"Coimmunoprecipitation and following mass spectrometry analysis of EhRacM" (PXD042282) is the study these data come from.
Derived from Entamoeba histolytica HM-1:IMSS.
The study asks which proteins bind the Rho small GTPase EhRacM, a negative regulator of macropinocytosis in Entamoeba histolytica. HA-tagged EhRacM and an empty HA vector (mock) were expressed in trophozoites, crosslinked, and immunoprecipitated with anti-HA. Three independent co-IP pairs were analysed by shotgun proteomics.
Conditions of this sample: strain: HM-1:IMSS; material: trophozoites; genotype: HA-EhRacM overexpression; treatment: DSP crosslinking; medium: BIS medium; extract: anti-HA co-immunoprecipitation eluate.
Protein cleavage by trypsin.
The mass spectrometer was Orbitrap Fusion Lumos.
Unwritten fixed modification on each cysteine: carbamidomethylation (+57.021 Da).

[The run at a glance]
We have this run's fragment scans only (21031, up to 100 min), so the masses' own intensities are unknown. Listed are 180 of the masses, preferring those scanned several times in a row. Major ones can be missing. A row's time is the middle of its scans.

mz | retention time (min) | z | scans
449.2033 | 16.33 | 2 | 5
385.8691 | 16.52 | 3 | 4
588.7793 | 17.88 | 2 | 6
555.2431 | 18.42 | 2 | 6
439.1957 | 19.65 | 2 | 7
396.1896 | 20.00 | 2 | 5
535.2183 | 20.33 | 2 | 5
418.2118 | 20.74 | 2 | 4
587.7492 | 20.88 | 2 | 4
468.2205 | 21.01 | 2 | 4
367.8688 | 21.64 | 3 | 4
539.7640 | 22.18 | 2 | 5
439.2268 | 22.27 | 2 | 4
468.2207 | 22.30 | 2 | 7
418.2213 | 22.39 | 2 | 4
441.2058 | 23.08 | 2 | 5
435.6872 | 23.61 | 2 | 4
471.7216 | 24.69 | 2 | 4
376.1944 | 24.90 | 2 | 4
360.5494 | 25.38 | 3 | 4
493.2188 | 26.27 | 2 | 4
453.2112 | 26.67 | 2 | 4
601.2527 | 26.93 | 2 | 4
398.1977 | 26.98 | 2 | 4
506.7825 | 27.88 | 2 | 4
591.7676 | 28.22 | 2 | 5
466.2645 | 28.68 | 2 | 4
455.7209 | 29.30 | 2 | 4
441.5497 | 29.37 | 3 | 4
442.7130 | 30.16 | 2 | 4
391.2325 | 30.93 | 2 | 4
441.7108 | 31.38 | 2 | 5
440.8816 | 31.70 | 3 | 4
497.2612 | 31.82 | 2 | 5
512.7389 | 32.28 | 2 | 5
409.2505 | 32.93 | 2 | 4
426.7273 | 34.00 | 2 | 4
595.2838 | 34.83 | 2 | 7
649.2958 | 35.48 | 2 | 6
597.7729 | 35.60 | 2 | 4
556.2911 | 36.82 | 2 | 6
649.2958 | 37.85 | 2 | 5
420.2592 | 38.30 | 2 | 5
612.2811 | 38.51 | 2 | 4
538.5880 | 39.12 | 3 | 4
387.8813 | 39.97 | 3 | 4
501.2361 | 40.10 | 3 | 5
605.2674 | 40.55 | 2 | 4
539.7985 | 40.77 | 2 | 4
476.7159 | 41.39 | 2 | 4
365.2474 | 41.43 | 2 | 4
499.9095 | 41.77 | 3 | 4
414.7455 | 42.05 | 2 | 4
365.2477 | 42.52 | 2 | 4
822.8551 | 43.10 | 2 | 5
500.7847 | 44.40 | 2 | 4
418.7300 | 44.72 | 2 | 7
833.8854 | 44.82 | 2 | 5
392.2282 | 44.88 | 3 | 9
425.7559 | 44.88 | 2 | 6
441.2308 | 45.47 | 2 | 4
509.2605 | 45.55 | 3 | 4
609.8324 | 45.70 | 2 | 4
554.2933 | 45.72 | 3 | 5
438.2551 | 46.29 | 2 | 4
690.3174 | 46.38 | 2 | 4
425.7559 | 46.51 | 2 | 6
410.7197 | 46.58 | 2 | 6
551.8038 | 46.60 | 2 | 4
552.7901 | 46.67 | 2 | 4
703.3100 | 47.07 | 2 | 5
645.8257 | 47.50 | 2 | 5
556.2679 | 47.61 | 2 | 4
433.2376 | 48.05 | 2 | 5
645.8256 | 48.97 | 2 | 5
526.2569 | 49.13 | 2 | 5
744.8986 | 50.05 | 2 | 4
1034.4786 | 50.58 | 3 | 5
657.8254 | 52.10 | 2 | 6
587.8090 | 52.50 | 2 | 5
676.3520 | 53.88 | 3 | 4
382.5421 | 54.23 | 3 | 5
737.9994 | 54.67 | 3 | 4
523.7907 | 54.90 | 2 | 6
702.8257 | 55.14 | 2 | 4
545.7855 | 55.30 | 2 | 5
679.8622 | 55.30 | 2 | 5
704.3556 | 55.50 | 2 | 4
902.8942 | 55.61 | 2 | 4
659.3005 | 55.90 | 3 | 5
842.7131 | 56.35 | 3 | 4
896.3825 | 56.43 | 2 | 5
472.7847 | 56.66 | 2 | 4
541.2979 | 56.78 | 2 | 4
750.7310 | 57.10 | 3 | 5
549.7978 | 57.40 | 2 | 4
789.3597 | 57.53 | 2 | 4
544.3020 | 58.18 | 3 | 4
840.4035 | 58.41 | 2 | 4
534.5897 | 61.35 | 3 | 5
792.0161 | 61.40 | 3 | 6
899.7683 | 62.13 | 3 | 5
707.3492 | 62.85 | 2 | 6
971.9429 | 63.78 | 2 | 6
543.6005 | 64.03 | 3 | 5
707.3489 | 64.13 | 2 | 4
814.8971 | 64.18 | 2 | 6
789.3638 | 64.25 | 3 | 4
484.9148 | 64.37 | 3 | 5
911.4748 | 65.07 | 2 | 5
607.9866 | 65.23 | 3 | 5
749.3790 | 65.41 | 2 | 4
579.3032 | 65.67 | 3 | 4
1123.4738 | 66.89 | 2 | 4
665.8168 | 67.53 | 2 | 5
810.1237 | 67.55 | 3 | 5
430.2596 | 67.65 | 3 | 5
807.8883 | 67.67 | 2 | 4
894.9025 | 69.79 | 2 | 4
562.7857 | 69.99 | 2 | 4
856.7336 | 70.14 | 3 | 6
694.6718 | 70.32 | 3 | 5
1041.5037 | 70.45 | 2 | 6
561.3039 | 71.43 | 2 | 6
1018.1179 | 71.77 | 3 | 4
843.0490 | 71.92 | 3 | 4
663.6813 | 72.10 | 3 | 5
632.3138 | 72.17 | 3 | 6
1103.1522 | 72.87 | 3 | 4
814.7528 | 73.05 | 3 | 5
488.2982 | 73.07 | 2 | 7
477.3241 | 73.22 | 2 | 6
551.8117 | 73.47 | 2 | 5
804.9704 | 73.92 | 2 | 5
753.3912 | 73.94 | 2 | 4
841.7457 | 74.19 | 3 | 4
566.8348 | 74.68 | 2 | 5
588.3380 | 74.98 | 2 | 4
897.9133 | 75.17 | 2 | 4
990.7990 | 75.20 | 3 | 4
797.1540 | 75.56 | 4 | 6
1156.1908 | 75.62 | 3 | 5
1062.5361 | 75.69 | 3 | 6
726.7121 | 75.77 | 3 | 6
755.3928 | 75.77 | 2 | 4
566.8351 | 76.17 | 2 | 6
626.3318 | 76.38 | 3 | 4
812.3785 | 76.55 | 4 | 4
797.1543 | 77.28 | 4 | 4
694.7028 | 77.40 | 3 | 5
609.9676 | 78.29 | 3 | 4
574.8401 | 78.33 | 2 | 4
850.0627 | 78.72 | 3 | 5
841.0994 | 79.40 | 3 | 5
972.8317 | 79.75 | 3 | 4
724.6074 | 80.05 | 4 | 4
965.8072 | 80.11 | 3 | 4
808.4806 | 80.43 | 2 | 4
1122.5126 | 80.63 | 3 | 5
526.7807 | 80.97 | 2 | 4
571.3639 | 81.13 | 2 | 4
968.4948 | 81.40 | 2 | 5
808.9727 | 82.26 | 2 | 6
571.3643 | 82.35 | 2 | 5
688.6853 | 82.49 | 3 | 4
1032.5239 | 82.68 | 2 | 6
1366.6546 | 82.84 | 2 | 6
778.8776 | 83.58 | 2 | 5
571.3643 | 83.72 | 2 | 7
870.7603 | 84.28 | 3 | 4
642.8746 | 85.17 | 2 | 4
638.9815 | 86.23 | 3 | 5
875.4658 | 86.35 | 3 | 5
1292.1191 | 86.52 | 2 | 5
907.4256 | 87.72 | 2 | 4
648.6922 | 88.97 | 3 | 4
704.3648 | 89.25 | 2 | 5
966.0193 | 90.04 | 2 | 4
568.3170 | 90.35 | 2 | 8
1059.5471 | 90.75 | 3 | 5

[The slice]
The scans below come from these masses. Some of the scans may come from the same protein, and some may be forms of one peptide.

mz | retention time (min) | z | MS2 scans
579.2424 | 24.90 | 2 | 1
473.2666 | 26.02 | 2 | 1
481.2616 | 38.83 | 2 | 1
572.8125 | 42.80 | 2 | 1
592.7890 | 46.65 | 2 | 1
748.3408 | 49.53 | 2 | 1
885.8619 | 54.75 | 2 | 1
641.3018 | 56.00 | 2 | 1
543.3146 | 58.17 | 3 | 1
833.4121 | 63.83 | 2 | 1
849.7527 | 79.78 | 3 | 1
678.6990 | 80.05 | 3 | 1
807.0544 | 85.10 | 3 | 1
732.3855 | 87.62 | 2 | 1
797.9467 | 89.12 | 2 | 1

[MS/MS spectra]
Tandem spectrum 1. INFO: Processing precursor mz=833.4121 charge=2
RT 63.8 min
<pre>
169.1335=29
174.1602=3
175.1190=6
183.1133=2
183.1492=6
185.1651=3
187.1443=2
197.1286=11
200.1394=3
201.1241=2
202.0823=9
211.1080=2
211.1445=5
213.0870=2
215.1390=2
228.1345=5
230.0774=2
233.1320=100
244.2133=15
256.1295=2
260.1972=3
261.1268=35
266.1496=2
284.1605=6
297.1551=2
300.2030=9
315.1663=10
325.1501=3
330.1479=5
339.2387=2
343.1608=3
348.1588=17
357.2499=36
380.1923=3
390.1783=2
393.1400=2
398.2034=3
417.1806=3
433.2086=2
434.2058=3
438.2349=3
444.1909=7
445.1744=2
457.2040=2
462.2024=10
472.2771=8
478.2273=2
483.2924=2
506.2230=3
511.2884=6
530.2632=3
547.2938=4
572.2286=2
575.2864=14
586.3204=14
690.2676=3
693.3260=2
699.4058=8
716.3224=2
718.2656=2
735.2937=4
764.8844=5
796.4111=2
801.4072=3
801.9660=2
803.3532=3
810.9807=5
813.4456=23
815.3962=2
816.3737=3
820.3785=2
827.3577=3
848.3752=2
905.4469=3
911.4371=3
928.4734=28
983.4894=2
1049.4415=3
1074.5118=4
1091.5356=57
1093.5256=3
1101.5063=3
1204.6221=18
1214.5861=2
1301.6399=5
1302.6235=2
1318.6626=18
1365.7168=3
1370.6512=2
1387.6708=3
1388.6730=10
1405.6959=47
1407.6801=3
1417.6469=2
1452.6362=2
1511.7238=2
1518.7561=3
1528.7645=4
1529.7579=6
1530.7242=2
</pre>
Interpretation: M[+15.9949]ISNLYDNLNDPIK
Est. probability: 0.99
Labelled peaks: 260.1972 y2, 357.2499 y3, 472.2771 y4, 586.3204 y5, 699.4058 y6, 813.4456 y7, 928.4734 y8, 1091.5356 y9, 1204.6221 y10, 1318.6626 y11, 1405.6959 y12, 261.1268 b2, 348.1588 b3, 462.2024 b4, 575.2864 b5, 339.2387 y3-H2O, 1074.5118 y9-NH3, 1301.6399 y11-NH3, 1388.6730 y12-NH3, 197.1286 b2-CH4SO, 284.1605 b3-CH4SO, 330.1479 b3-H2O, 398.2034 b4-CH4SO, 444.1909 b4-H2O, 445.1744 b4-NH3, 511.2884 b5-CH4SO, 233.1320 a2, 434.2058 a4, 547.2938 a5, 801.4072 precursor-CH4SO^2+, 183.1133 int. IS-H2O, 183.1492 int. PI-CO, 200.1394 int. NL-CO, 201.1241 int. IS, 202.0823 int. SN, 211.1445 int. PI, 213.0870 int. DP, 228.1345 int. NL, 230.0774 int. DN, 297.1551 int. ISN-H2O, 315.1663 int. ISN, 343.1608 int. DNL, 393.1400 int. YDN, 457.2040 int. DNLN, 478.2273 int. SNLY, 506.2230 int. NLYD

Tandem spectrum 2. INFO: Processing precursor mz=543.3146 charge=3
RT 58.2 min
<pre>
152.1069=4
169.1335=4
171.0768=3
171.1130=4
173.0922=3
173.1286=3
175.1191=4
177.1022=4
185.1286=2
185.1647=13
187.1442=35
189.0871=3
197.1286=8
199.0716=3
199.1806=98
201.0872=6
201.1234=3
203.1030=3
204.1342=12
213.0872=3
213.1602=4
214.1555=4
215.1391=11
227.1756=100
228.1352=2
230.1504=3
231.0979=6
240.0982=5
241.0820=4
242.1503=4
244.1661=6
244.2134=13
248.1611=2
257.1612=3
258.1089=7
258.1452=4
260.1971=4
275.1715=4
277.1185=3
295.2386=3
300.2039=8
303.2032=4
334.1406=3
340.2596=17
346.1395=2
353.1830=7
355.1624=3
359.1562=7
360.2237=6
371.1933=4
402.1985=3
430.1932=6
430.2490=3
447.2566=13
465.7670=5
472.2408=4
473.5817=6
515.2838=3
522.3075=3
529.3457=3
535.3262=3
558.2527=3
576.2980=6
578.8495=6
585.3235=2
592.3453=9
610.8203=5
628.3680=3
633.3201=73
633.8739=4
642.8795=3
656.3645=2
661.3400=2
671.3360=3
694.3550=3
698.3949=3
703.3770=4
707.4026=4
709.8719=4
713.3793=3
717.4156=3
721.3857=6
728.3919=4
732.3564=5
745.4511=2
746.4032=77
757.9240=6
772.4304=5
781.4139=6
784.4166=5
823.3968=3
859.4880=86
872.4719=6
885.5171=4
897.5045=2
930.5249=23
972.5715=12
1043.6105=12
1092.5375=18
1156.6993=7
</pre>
Interpretation: LTEQLIANDKELLK
Est. probability: 0.99
Labelled peaks: 260.1971 y2, 187.1442 y3^2+, 745.4511 y6, 859.4880 y7, 430.2490 y7^2+, 930.5249 y8, 465.7670 y8^2+, 1043.6105 y9, 522.3075 y9^2+, 1156.6993 y10, 578.8495 y10^2+, 642.8795 y11^2+, 707.4026 y12^2+, 757.9240 y13^2+, 215.1391 b2, 472.2408 b4, 585.3235 b5, 633.8739 y11-H2O^2+, 197.1286 b2-H2O, 353.1830 int. EQL-H2O, 359.1562 int. TEQ, 371.1933 int. EQL

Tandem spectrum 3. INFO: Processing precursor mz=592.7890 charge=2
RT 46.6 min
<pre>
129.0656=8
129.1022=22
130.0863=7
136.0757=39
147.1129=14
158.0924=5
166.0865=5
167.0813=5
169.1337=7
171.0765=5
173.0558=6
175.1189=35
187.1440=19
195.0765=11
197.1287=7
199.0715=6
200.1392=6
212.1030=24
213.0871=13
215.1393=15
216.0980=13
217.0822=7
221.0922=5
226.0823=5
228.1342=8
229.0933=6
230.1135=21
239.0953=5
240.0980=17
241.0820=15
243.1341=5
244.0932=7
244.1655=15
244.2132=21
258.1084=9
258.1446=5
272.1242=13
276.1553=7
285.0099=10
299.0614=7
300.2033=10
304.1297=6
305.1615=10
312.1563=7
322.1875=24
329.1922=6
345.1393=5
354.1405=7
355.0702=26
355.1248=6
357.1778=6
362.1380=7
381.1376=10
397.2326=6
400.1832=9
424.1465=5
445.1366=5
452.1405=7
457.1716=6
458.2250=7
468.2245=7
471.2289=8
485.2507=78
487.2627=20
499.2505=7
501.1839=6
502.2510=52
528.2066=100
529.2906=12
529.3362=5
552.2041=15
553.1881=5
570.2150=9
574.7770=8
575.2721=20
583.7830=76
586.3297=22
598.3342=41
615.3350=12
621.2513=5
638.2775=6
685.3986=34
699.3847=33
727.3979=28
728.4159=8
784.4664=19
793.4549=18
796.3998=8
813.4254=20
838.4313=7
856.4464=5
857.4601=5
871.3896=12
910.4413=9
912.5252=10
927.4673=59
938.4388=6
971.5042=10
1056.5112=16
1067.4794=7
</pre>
Interpretation: QENNTIYFR
Est. probability: 0.99
Labelled peaks: 175.1189 y1, 322.1875 y2, 485.2507 y3, 598.3342 y4, 699.3847 y5, 813.4254 y6, 927.4673 y7, 1056.5112 y8, 258.1084 b2, 158.0924 y1-NH3, 305.1615 y2-NH3, 468.2245 y3-NH3, 796.3998 y6-NH3, 910.4413 y7-NH3, 240.0980 b2-H2O, 241.0820 b2-NH3, 354.1405 b3-H2O, 355.1248 b3-NH3, 570.2150 b5-NH3, 230.1135 a2, 583.7830 precursor-H2O^2+, 136.0757 Imm-Y
Probable second peptide in the scan: ITNEIIPEEK/2 at m/z 593.32, with 147.1129 y1, 215.1393 b2, 276.1553 y2, 458.2250 b4, 502.2510 y4, 615.3350 y5, 728.4159 y6, 857.4601 y7, 971.5042 y8

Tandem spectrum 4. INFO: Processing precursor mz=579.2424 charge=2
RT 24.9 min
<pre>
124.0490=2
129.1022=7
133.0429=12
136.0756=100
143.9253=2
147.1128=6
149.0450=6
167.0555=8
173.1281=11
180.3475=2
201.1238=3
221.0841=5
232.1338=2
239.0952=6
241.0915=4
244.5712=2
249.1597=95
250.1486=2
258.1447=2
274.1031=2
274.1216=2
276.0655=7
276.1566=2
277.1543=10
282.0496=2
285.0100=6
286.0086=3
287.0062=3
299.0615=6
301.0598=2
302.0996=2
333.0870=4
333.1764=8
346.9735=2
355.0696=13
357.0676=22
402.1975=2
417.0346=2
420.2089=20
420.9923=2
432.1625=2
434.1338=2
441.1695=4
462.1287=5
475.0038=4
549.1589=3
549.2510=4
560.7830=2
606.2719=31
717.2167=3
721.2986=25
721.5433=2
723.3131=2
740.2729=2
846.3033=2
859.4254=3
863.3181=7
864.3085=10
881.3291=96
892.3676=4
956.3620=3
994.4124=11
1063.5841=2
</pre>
Interpretation: YICDGESGEK
Est. probability: 0.99
Labelled peaks: 147.1128 y1, 276.1566 y2, 333.1764 y3, 420.2089 y4, 549.2510 y5, 606.2719 y6, 721.2986 y7, 881.3291 y8, 441.1695 y8^2+, 994.4124 y9, 277.1543 b2, 129.1022 y1-H2O, 258.1447 y2-H2O, 402.1975 y4-H2O, 863.3181 y8-H2O, 432.1625 y8-H2O^2+, 249.1597 a2, 274.1031 int. GES, 274.1216 int. IC, 276.0655 int. CD, 302.0996 int. DGE, 333.0870 int. CDG, 462.1287 int. CDGE, 133.0429 Imm-C(cam), 136.0756 Imm-Y

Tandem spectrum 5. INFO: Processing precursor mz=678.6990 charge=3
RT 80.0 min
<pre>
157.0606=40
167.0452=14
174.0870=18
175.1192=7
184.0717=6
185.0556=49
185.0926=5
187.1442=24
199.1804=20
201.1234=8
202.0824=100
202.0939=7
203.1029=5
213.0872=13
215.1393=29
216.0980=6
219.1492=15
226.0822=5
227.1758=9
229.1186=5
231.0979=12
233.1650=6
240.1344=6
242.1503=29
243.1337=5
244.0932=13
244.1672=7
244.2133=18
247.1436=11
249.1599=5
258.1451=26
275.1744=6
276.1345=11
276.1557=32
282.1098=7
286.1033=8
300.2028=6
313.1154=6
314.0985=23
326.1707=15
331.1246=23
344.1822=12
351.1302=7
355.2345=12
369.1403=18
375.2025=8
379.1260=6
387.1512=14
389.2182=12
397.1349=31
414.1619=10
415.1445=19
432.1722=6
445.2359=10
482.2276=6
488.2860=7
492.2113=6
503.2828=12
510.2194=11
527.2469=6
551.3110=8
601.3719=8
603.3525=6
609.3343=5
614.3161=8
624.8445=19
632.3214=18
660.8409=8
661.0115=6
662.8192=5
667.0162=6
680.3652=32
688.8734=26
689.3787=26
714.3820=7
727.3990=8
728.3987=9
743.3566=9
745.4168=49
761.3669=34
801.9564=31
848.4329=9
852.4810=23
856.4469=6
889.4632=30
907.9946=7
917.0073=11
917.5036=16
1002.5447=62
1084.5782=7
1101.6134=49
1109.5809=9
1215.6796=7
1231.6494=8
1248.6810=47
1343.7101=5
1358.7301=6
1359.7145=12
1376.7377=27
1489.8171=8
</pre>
Interpretation: SNETLIQFVLKEENIEK
Est. probability: 0.99
Labelled peaks: 276.1557 y2, 503.2828 y4, 632.3214 y5, 761.3669 y6, 889.4632 y7, 445.2359 y7^2+, 1002.5447 y8, 1101.6134 y9, 551.3110 y9^2+, 1248.6810 y10, 624.8445 y10^2+, 1376.7377 y11, 688.8734 y11^2+, 1489.8171 y12, 745.4168 y12^2+, 801.9564 y13^2+, 852.4810 y14^2+, 917.0073 y15^2+, 202.0824 b2, 331.1246 b3, 432.1722 b4, 258.1451 y2-H2O, 614.3161 y5-H2O, 743.3566 y6-H2O, 1084.5782 y9-NH3, 1231.6494 y10-NH3, 1358.7301 y11-H2O, 1359.7145 y11-NH3, 680.3652 y11-NH3^2+, 907.9946 y15-H2O^2+, 184.0717 b2-H2O, 185.0556 b2-NH3, 313.1154 b3-H2O, 314.0985 b3-NH3, 414.1619 b4-H2O, 415.1445 b4-NH3, 527.2469 b5-H2O, 174.0870 a2, 187.1442 int. TL-CO, 199.1804 int. LI-CO, 203.1029 int. ET-CO, 213.0872 int. ET-H2O, 215.1393 int. TL, 216.0980 int. NE-CO, 219.1492 int. FV-CO, 226.0822 int. NE-H2O, 227.1758 int. LI, 231.0979 int. ET, 242.1503 int. IQ, 243.1337 int. IE, 244.0932 int. NE, 247.1436 int. FV, 276.1345 int. QF, 326.1707 int. ETL-H2O, 344.1822 int. ETL, 355.2345 int. LIQ, 375.2025 int. QFV, 389.2182 int. IQF, 488.2860 int. IQFV, 689.3787 y11^2+ isotope, 917.5036 y15^2+ isotope

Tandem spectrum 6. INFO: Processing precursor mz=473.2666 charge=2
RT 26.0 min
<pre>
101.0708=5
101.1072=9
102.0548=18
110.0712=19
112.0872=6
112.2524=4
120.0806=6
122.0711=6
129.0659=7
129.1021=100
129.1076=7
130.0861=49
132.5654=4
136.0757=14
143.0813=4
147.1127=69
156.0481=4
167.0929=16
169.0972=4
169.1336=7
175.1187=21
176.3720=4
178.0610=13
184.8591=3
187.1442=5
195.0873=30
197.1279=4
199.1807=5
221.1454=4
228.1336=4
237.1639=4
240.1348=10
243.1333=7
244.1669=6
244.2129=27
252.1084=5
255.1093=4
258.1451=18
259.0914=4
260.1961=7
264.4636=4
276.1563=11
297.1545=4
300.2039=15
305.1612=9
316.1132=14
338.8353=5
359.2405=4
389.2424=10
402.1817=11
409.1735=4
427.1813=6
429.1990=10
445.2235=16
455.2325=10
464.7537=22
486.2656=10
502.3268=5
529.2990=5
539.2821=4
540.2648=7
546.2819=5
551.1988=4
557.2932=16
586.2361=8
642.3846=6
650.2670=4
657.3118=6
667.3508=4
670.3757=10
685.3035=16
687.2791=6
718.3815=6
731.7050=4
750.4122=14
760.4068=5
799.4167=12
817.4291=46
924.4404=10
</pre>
Interpretation: KGEEILEK
Est. probability: 0.99
Labelled peaks: 147.1127 y1, 276.1563 y2, 389.2424 y3, 502.3268 y4, 760.4068 y6, 817.4291 y7, 557.2932 b5, 670.3757 b6, 799.4167 b7, 129.1021 y1-H2O, 130.0861 y1-NH3, 258.1451 y2-H2O, 169.0972 b2-NH3, 297.1545 b3-H2O, 427.1813 b4-NH3, 539.2821 b5-H2O, 540.2648 b5-NH3, 101.1072 a1, 529.2990 a5, 642.3846 a6, 464.7537 precursor-NH3^2+, 316.1132 int. GEE, 429.1990 int. GEEI, 102.0548 Imm-E
Probable second peptide in the scan: GHGYNGVIK/2 at m/z 472.75, with 195.0873 b2, 252.1084 b3, 260.1961 y2, 586.2361 b6, 685.3035 b7, 750.4122 y7

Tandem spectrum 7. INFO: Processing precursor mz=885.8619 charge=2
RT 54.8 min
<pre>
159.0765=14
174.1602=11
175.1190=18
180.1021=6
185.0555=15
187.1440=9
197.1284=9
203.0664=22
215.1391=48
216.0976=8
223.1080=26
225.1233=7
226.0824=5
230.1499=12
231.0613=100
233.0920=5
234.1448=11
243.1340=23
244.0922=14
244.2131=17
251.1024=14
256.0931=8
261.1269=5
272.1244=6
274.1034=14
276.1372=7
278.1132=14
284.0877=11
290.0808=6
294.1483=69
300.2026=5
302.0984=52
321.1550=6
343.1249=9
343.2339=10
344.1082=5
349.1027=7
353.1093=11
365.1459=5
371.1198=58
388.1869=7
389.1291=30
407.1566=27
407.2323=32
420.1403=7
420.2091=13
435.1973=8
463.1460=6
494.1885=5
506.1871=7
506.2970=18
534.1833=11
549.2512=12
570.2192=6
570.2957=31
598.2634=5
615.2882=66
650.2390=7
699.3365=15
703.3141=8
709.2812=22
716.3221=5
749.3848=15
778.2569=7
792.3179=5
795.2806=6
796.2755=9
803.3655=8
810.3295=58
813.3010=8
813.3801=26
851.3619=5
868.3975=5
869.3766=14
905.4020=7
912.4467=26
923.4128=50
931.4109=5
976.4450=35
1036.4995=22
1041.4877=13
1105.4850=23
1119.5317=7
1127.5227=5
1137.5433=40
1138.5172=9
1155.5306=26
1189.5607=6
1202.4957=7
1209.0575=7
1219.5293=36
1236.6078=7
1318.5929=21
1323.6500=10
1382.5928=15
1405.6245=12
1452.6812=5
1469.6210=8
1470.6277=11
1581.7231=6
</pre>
Interpretation: DDASYNEYNEYIM[+15.9949]K
Est. probability: 0.99
Labelled peaks: 294.1483 y2, 407.2323 y3, 570.2957 y4, 699.3365 y5, 813.3801 y6, 976.4450 y7, 1105.4850 y8, 1219.5293 y9, 1382.5928 y10, 1469.6210 y11, 231.0613 b2, 302.0984 b3, 389.1291 b4, 795.2806 b7, 230.1499 y2-CH4SO, 276.1372 y2-H2O, 343.2339 y3-CH4SO, 506.2970 y4-CH4SO, 749.3848 y6-CH4SO, 912.4467 y7-CH4SO, 1041.4877 y8-CH4SO, 1155.5306 y9-CH4SO, 1202.4957 y9-NH3, 1318.5929 y10-CH4SO, 1405.6245 y11-CH4SO, 284.0877 b3-H2O, 371.1198 b4-H2O, 534.1833 b5-H2O, 778.2569 b7-NH3, 203.0664 a2, 274.1034 a3, 365.1459 int. SYN, 407.1566 int. YNE, 494.1885 int. SYNE, 570.2192 int. YNEY, 1470.6277 y11 isotope

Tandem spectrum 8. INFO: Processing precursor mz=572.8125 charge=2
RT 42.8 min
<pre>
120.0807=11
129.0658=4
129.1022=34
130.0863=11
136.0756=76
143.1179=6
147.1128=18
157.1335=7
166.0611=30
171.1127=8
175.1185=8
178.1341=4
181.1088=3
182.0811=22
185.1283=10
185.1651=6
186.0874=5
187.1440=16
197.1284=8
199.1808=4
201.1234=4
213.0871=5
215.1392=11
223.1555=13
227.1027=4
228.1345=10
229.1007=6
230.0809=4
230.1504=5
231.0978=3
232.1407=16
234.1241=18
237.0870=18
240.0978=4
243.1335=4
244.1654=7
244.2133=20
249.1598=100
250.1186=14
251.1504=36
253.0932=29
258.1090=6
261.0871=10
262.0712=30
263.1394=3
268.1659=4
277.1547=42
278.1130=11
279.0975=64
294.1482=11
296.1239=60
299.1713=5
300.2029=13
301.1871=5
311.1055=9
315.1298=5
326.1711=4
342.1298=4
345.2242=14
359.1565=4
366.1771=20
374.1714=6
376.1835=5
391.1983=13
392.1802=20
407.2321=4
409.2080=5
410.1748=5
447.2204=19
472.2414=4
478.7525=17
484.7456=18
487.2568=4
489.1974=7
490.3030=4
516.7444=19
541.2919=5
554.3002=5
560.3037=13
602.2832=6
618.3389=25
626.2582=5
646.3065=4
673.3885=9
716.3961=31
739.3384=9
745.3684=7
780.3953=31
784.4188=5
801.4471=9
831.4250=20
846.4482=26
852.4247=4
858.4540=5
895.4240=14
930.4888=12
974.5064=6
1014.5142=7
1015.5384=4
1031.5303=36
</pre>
Compared with scan 2, this peptide measures about 483.31 Da lighter. Shared peaks include that scan's b2 and b4. Shifted by that mass: that scan's y7 to 376.1835 (y3 here), y8 to 447.2204 (y4 here), y9 to 560.3037 (y5 here), y10 to 673.3885 (y6 here).
Interpretation: LTEQLIANDK
Est. probability: 0.90
Labelled peaks: 147.1128 y1, 376.1835 y3, 447.2204 y4, 560.3037 y5, 673.3885 y6, 801.4471 y7, 930.4888 y8, 1031.5303 y9, 215.1392 b2, 472.2414 b4, 129.1022 y1-H2O, 130.0863 y1-NH3, 359.1565 y3-NH3, 784.4188 y7-NH3, 1014.5142 y9-NH3, 197.1284 b2-H2O, 326.1711 b3-H2O, 187.1440 a2
Probable second peptide in the scan: IHDPEFLM[+15.9949]K/2 at m/z 573.29, with 251.1504 b2, 294.1482 y2, 366.1771 b3, 407.2321 y3, 554.3002 y4, 739.3384 b6, 780.3953 y6, 852.4247 b7, 895.4240 y7

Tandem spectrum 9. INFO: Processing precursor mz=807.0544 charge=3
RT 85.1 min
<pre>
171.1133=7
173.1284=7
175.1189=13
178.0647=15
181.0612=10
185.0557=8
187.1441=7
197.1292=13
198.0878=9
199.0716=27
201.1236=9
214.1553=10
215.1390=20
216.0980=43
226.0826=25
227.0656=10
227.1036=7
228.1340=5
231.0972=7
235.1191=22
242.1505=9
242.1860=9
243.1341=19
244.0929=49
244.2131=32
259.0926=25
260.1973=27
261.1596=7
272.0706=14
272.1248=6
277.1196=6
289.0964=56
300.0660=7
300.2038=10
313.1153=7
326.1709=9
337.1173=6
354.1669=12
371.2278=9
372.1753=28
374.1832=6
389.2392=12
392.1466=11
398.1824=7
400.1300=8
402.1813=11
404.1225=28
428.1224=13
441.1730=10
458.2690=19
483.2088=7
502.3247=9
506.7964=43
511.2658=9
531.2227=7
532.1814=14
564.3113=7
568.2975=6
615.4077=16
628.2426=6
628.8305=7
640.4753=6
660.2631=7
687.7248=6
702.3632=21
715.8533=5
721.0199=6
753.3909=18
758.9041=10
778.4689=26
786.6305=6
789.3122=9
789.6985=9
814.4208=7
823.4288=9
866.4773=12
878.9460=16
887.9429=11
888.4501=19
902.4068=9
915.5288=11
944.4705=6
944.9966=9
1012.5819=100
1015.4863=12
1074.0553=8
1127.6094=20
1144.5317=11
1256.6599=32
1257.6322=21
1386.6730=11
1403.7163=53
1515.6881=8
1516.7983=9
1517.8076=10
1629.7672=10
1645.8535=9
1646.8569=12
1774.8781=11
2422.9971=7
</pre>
Interpretation: NECQIEEIFEDPHYLLELK
Est. probability: 0.99
Labelled peaks: 260.1973 y2, 389.2392 y3, 502.3247 y4, 615.4077 y5, 778.4689 y6, 915.5288 y7, 458.2690 y7^2+, 1012.5819 y8, 506.7964 y8^2+, 1127.6094 y9, 564.3113 y9^2+, 1256.6599 y10, 628.8305 y10^2+, 1403.7163 y11, 702.3632 y11^2+, 1516.7983 y12, 758.9041 y12^2+, 1645.8535 y13, 823.4288 y13^2+, 1774.8781 y14, 887.9429 y14^2+, 244.0929 b2, 404.1225 b3, 532.1814 b4, 242.1860 y2-H2O, 371.2278 y3-H2O, 814.4208 y13-H2O^2+, 878.9460 y14-H2O^2+, 1144.5317 y18-NH3^2+, 226.0826 b2-H2O, 227.0656 b2-NH3, 628.2426 b5-NH3, 216.0980 a2, 214.1553 int. QI-CO, 215.1390 int. IE-CO, 231.0972 int. EE-CO, 235.1191 int. PH, 242.1505 int. QI, 243.1341 int. IE, 259.0926 int. EE, 261.1596 int. IF, 277.1196 int. FE, 289.0964 int. CQ, 354.1669 int. IEE-H2O, 372.1753 int. IEE, 392.1466 int. FED, 398.1824 int. PHY, 402.1813 int. CQI, 511.2658 int. PHYL, 531.2227 int. ECQI, 753.3909 int. PHYLLE, 888.4501 y14^2+ isotope, 1517.8076 y12 isotope, 1646.8569 y13 isotope

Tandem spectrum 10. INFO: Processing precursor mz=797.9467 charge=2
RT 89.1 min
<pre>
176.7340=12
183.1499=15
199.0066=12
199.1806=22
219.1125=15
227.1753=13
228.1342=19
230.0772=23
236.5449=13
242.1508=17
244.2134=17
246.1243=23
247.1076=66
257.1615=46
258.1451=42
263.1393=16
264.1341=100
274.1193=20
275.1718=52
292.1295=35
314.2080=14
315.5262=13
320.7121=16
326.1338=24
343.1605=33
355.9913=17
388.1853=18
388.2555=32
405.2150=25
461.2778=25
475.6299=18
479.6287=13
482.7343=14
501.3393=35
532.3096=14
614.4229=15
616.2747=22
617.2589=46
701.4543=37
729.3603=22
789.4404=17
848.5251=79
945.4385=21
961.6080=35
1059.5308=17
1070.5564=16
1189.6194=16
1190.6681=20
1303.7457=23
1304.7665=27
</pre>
Interpretation: QYLNDIFSILIQK
Est. probability: 0.99
Labelled peaks: 275.1718 y2, 388.2555 y3, 501.3393 y4, 614.4229 y5, 701.4543 y6, 848.5251 y7, 961.6080 y8, 1190.6681 y10, 292.1295 b2, 405.2150 b3, 257.1615 y2-H2O, 258.1451 y2-NH3, 274.1193 b2-H2O, 388.1853 b3-NH3, 616.2747 b5-H2O, 617.2589 b5-NH3, 729.3603 b6-H2O, 1189.6194 b10-H2O, 264.1341 a2, 199.1806 int. IL-CO, 227.1753 int. IL, 228.1342 int. LN, 230.0772 int. ND, 242.1508 int. IQ, 314.2080 int. SIL, 343.1605 int. LND, 461.2778 int. IFSI

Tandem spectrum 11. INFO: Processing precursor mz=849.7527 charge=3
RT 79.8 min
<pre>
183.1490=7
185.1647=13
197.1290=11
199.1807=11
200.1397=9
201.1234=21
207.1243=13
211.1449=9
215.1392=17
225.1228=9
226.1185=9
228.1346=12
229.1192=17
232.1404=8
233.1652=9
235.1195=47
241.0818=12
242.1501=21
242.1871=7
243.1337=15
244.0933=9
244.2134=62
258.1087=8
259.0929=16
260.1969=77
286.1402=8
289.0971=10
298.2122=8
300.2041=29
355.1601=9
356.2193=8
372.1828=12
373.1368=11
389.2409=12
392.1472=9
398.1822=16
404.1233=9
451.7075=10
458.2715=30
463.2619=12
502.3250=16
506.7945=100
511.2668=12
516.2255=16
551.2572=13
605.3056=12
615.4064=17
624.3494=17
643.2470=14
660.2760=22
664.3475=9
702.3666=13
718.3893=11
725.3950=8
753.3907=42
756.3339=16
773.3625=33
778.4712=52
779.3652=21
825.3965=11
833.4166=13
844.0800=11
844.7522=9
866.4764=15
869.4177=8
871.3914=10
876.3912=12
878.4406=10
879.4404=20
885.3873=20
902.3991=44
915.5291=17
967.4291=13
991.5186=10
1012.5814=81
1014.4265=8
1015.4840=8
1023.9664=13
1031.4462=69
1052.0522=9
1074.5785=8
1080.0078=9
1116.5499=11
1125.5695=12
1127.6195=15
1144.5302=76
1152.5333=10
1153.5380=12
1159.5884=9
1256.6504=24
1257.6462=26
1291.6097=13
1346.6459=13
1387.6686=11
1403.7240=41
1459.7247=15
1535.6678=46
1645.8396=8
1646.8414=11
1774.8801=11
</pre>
Compared with scan 9, the neutral mass is about 128.09 Da heavier. The peaks in common include scan 9's y8, y8^2+, y9, y10, y11, y11^2+, y13 and y14. Moved by the same mass: scan 9's b2 to 372.1828 (b3 here), b4 to 660.2760 (b5 here).
Interpretation: KNECQIEEIFEDPHYLLELK
Est. probability: 0.99
Labelled peaks: 260.1969 y2, 389.2409 y3, 502.3250 y4, 615.4064 y5, 778.4712 y6, 915.5291 y7, 458.2715 y7^2+, 1012.5814 y8, 506.7945 y8^2+, 1127.6195 y9, 1256.6504 y10, 1403.7240 y11, 702.3666 y11^2+, 1645.8396 y13, 1774.8801 y14, 372.1828 b3, 660.2760 b5, 773.3625 b6, 902.3991 b7, 451.7075 b7^2+, 1031.4462 b8, 516.2255 b8^2+, 1144.5302 b9, 1291.6097 b10, 1535.6678 b12, 885.3873 b14^2+, 1080.0078 b17^2+, 242.1871 y2-H2O, 879.4404 y14-NH3^2+, 226.1185 b2-NH3, 355.1601 b3-NH3, 643.2470 b5-NH3, 756.3339 b6-NH3, 1014.4265 b8-NH3, 876.3912 b14-H2O^2+, 844.0800 precursor-NH3^3+, 207.1243 int. PH-CO, 215.1392 int. IE-CO, 225.1228 int. IE-H2O, 235.1195 int. PH, 241.0818 int. EE-H2O, 242.1501 int. QI, 243.1337 int. IE, 244.0933 int. NE, 259.0929 int. EE, 289.0971 int. CQ, 356.2193 int. LLE, 392.1472 int. FED, 398.1822 int. PHY, 404.1233 int. NEC, 511.2668 int. PHYL, 624.3494 int. PHYLL, 753.3907 int. PHYLLE, 1257.6462 y10 isotope, 1646.8414 y13 isotope

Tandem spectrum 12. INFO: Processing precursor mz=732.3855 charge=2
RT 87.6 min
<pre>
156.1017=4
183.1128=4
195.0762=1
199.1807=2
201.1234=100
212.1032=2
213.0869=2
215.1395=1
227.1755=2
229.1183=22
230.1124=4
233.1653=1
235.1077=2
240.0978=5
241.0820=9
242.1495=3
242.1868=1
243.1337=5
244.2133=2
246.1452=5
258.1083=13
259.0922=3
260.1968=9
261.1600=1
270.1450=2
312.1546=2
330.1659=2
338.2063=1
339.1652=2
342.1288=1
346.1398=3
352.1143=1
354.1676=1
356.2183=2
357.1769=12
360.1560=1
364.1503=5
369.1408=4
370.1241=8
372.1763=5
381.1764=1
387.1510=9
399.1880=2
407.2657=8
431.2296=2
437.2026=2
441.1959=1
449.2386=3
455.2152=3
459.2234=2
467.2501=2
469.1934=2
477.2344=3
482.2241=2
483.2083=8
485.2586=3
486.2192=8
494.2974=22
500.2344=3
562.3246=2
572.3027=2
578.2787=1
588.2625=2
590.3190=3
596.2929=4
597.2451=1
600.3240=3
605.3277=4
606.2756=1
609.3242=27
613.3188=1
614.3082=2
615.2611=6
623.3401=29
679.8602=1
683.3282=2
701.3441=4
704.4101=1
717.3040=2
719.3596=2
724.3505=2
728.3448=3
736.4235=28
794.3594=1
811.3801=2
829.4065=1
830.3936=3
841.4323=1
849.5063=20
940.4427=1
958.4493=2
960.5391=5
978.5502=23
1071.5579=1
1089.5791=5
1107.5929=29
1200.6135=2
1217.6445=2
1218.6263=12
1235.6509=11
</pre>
Interpretation: DIQEELIESFIK
Est. probability: 0.99
Labelled peaks: 260.1968 y2, 407.2657 y3, 494.2974 y4, 623.3401 y5, 736.4235 y6, 849.5063 y7, 978.5502 y8, 1107.5929 y9, 1235.6509 y10, 229.1183 b2, 357.1769 b3, 486.2192 b4, 615.2611 b5, 728.3448 b6, 841.4323 b7, 242.1868 y2-H2O, 605.3277 y5-H2O, 960.5391 y8-H2O, 1089.5791 y9-H2O, 1217.6445 y10-H2O, 1218.6263 y10-NH3, 609.3242 y10-H2O^2+, 339.1652 b3-H2O, 469.1934 b4-NH3, 597.2451 b5-H2O, 201.1234 a2, 199.1807 int. LI-CO, 215.1395 int. EL-CO, 227.1755 int. LI, 230.1124 int. QE-CO, 233.1653 int. FI-CO, 235.1077 int. SF, 240.0978 int. QE-H2O, 241.0820 int. EE-H2O, 242.1495 int. IQ, 243.1337 int. EL, 258.1083 int. QE, 259.0922 int. EE, 261.1600 int. FI, 312.1546 int. IES-H2O, 330.1659 int. IES, 338.2063 int. ELI-H2O, 346.1398 int. ESF-H2O, 354.1676 int. EEL-H2O, 356.2183 int. ELI, 364.1503 int. ESF, 369.1408 int. QEE-H2O, 372.1763 int. EEL, 387.1510 int. QEE, 477.2344 int. IESF, 485.2586 int. EELI, 500.2344 int. IQEE

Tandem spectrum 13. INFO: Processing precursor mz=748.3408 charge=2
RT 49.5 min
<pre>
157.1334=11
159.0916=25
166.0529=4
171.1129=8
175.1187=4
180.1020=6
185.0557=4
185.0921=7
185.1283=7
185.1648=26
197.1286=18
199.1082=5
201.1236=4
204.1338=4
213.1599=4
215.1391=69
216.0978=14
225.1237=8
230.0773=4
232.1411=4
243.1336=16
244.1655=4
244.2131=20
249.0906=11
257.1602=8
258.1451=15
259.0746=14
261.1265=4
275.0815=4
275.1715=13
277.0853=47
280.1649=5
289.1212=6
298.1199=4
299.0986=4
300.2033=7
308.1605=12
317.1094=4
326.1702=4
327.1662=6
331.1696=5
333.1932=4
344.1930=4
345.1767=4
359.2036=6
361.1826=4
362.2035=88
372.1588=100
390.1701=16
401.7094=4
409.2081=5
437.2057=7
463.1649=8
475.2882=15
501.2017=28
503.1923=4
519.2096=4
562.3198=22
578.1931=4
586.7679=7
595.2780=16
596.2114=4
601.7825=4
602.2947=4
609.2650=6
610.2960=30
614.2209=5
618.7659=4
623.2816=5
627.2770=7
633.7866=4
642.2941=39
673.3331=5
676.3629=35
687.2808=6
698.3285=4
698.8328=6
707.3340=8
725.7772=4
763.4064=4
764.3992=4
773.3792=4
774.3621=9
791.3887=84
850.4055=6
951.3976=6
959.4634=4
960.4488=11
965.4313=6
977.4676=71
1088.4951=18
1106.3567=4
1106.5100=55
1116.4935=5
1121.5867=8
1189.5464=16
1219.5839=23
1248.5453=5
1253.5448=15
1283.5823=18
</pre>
Interpretation: EIM[+15.9949]EWDNSISQK
Est. probability: 0.99
Labelled peaks: 275.1715 y2, 362.2035 y3, 475.2882 y4, 562.3198 y5, 676.3629 y6, 791.3887 y7, 977.4676 y8, 1106.5100 y9, 1253.5448 y10, 627.2770 y10^2+, 243.1336 b2, 390.1701 b3, 519.2096 b4, 257.1602 y2-H2O, 258.1451 y2-NH3, 344.1930 y3-H2O, 345.1767 y3-NH3, 773.3792 y7-H2O, 774.3621 y7-NH3, 959.4634 y8-H2O, 960.4488 y8-NH3, 1088.4951 y9-H2O, 1189.5464 y10-CH4SO, 595.2780 y10-CH4SO^2+, 618.7659 y10-NH3^2+, 225.1237 b2-H2O, 326.1702 b3-CH4SO, 372.1588 b3-H2O, 501.2017 b4-H2O, 687.2808 b5-H2O, 215.1391 a2, 201.1236 int. SI, 216.0978 int. SQ, 230.0773 int. DN, 249.0906 int. M[+15.9949]E-CO, 259.0746 int. M[+15.9949]E-H2O, 261.1265 int. IM[+15.9949], 277.0853 int. M[+15.9949]E, 299.0986 int. DNS-H2O, 317.1094 int. DNS, 463.1649 int. M[+15.9949]EW, 503.1923 int. WDNS, 578.1931 int. M[+15.9949]EWD, 159.0916 Imm-W

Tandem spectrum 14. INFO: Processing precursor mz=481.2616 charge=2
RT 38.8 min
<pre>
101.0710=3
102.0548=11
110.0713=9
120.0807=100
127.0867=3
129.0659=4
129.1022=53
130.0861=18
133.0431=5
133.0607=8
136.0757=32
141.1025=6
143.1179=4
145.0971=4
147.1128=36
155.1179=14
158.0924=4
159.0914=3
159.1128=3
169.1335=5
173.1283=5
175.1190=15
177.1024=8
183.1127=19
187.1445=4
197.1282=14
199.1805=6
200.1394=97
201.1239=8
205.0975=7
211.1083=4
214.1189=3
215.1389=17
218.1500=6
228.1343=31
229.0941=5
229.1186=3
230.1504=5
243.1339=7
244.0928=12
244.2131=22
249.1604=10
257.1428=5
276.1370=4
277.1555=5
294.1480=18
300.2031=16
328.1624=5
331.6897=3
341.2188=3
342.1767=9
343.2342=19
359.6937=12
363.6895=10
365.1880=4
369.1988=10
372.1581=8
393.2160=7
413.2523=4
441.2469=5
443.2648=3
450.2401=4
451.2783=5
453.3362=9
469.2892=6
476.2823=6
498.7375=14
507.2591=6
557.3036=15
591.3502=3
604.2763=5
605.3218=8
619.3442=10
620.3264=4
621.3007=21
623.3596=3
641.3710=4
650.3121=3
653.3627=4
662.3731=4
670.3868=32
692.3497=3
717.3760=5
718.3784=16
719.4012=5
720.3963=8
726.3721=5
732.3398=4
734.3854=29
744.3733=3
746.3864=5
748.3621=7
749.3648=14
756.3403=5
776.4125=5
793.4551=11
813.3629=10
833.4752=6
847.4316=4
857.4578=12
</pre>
Interpretation: NLINNVM[+15.9949]K
Est. probability: 0.99
Labelled peaks: 147.1128 y1, 294.1480 y2, 393.2160 y3, 507.2591 y4, 621.3007 y5, 734.3854 y6, 228.1343 b2, 341.2188 b3, 129.1022 y1-H2O, 130.0861 y1-NH3, 230.1504 y2-CH4SO, 276.1370 y2-H2O, 557.3036 y5-CH4SO, 604.2763 y5-NH3, 670.3868 y6-CH4SO, 211.1083 b2-NH3, 200.1394 a2, 328.1624 int. NNV, 342.1767 int. INN, 441.2469 int. INNV

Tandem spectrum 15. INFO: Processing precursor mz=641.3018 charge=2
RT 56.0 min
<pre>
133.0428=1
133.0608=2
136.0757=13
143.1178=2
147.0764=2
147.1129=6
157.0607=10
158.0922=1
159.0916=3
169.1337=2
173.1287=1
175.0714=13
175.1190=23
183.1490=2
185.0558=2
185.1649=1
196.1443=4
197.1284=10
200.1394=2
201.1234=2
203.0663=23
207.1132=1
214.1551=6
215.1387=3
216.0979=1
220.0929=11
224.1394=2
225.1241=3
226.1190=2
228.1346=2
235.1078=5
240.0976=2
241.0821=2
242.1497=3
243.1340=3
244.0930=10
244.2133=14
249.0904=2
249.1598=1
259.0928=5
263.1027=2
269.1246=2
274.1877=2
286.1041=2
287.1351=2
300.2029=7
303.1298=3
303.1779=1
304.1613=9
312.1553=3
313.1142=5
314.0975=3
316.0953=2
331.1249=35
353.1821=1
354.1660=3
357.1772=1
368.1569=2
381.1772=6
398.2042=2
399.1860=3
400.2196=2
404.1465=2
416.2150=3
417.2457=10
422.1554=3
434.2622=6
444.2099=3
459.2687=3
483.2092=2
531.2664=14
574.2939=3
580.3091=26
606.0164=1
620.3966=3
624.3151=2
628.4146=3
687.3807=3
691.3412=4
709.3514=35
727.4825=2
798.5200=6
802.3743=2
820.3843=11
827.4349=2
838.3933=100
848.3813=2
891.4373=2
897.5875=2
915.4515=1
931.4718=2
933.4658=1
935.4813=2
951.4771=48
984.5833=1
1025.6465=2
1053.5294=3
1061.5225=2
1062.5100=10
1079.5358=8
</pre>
Interpretation: SDQIEEYIER
Est. probability: 0.99
Labelled peaks: 175.1190 y1, 304.1613 y2, 417.2457 y3, 580.3091 y4, 709.3514 y5, 838.3933 y6, 951.4771 y7, 1079.5358 y8, 203.0663 b2, 331.1249 b3, 444.2099 b4, 158.0922 y1-NH3, 287.1351 y2-NH3, 400.2196 y3-NH3, 691.3412 y5-H2O, 820.3843 y6-H2O, 933.4658 y7-H2O, 1061.5225 y8-H2O, 1062.5100 y8-NH3, 531.2664 y8-H2O^2+, 185.0558 b2-H2O, 313.1142 b3-H2O, 314.0975 b3-NH3, 175.0714 a2, 303.1298 a3, 416.2150 a4, 214.1551 int. QI-CO, 215.1387 int. IE-CO, 216.0979 int. DQ-CO, 225.1241 int. IE-H2O, 241.0821 int. EE-H2O, 242.1497 int. QI, 243.1340 int. IE, 244.0930 int. DQ, 259.0928 int. EE, 357.1772 int. DQI, 404.1465 int. EEY-H2O, 422.1554 int. EEY, 136.0757 Imm-Y
Probable second peptide in the scan: EQQVAVIVIQR/2 at m/z 641.88, with 303.1779 y2, 628.4146 y5, 727.4825 y6, 798.5200 y7, 897.5875 y8, 1025.6465 y9

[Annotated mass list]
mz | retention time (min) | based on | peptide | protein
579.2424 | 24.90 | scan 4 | YICDGESGEK | Uncharacterized protein (C4M0W1)
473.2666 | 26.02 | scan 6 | KGEEILEK | Uncharacterized protein (C4M0W1)
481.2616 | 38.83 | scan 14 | NLINNVM[+15.9949]K | Uncharacterized protein (C4M0W1)
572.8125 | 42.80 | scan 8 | LTEQLIANDK | Uncharacterized protein (C4M0W1)
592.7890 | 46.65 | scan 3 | QENNTIYFR | Uncharacterized protein (C4M0W1)
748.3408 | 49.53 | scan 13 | EIM[+15.9949]EWDNSISQK | Uncharacterized protein (C4M0W1)
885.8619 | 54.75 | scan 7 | DDASYNEYNEYIM[+15.9949]K | Uncharacterized protein (C4M0W1)
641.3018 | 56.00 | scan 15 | SDQIEEYIER | Uncharacterized protein (C4M0W1)
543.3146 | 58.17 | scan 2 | LTEQLIANDKELLK | Uncharacterized protein (C4M0W1)
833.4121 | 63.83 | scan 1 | M[+15.9949]ISNLYDNLNDPIK | Uncharacterized protein (C4M0W1)
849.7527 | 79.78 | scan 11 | KNECQIEEIFEDPHYLLELK | Uncharacterized protein (C4M0W1)
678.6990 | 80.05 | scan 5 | SNETLIQFVLKEENIEK | Uncharacterized protein (C4M0W1)
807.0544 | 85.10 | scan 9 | NECQIEEIFEDPHYLLELK | Uncharacterized protein (C4M0W1)
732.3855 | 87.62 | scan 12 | DIQEELIESFIK | Uncharacterized protein (C4M0W1)
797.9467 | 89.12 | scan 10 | QYLNDIFSILIQK | Uncharacterized protein (C4M0W1)

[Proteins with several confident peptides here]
- Scans 1, 2, 3, 4, 5, 6, 7, 8, 9, 10, 11, 12, 13, 14 and 15: 15 peptides of Uncharacterized protein (EHI_015230, C4M0W1). These scans cover residues 22-58, 62-71, 95-106, 139-152, 192-203, 211-220, 304-311, 328-340, 343-350, 354-367, 391-404 and 410-418 of its 526 residues.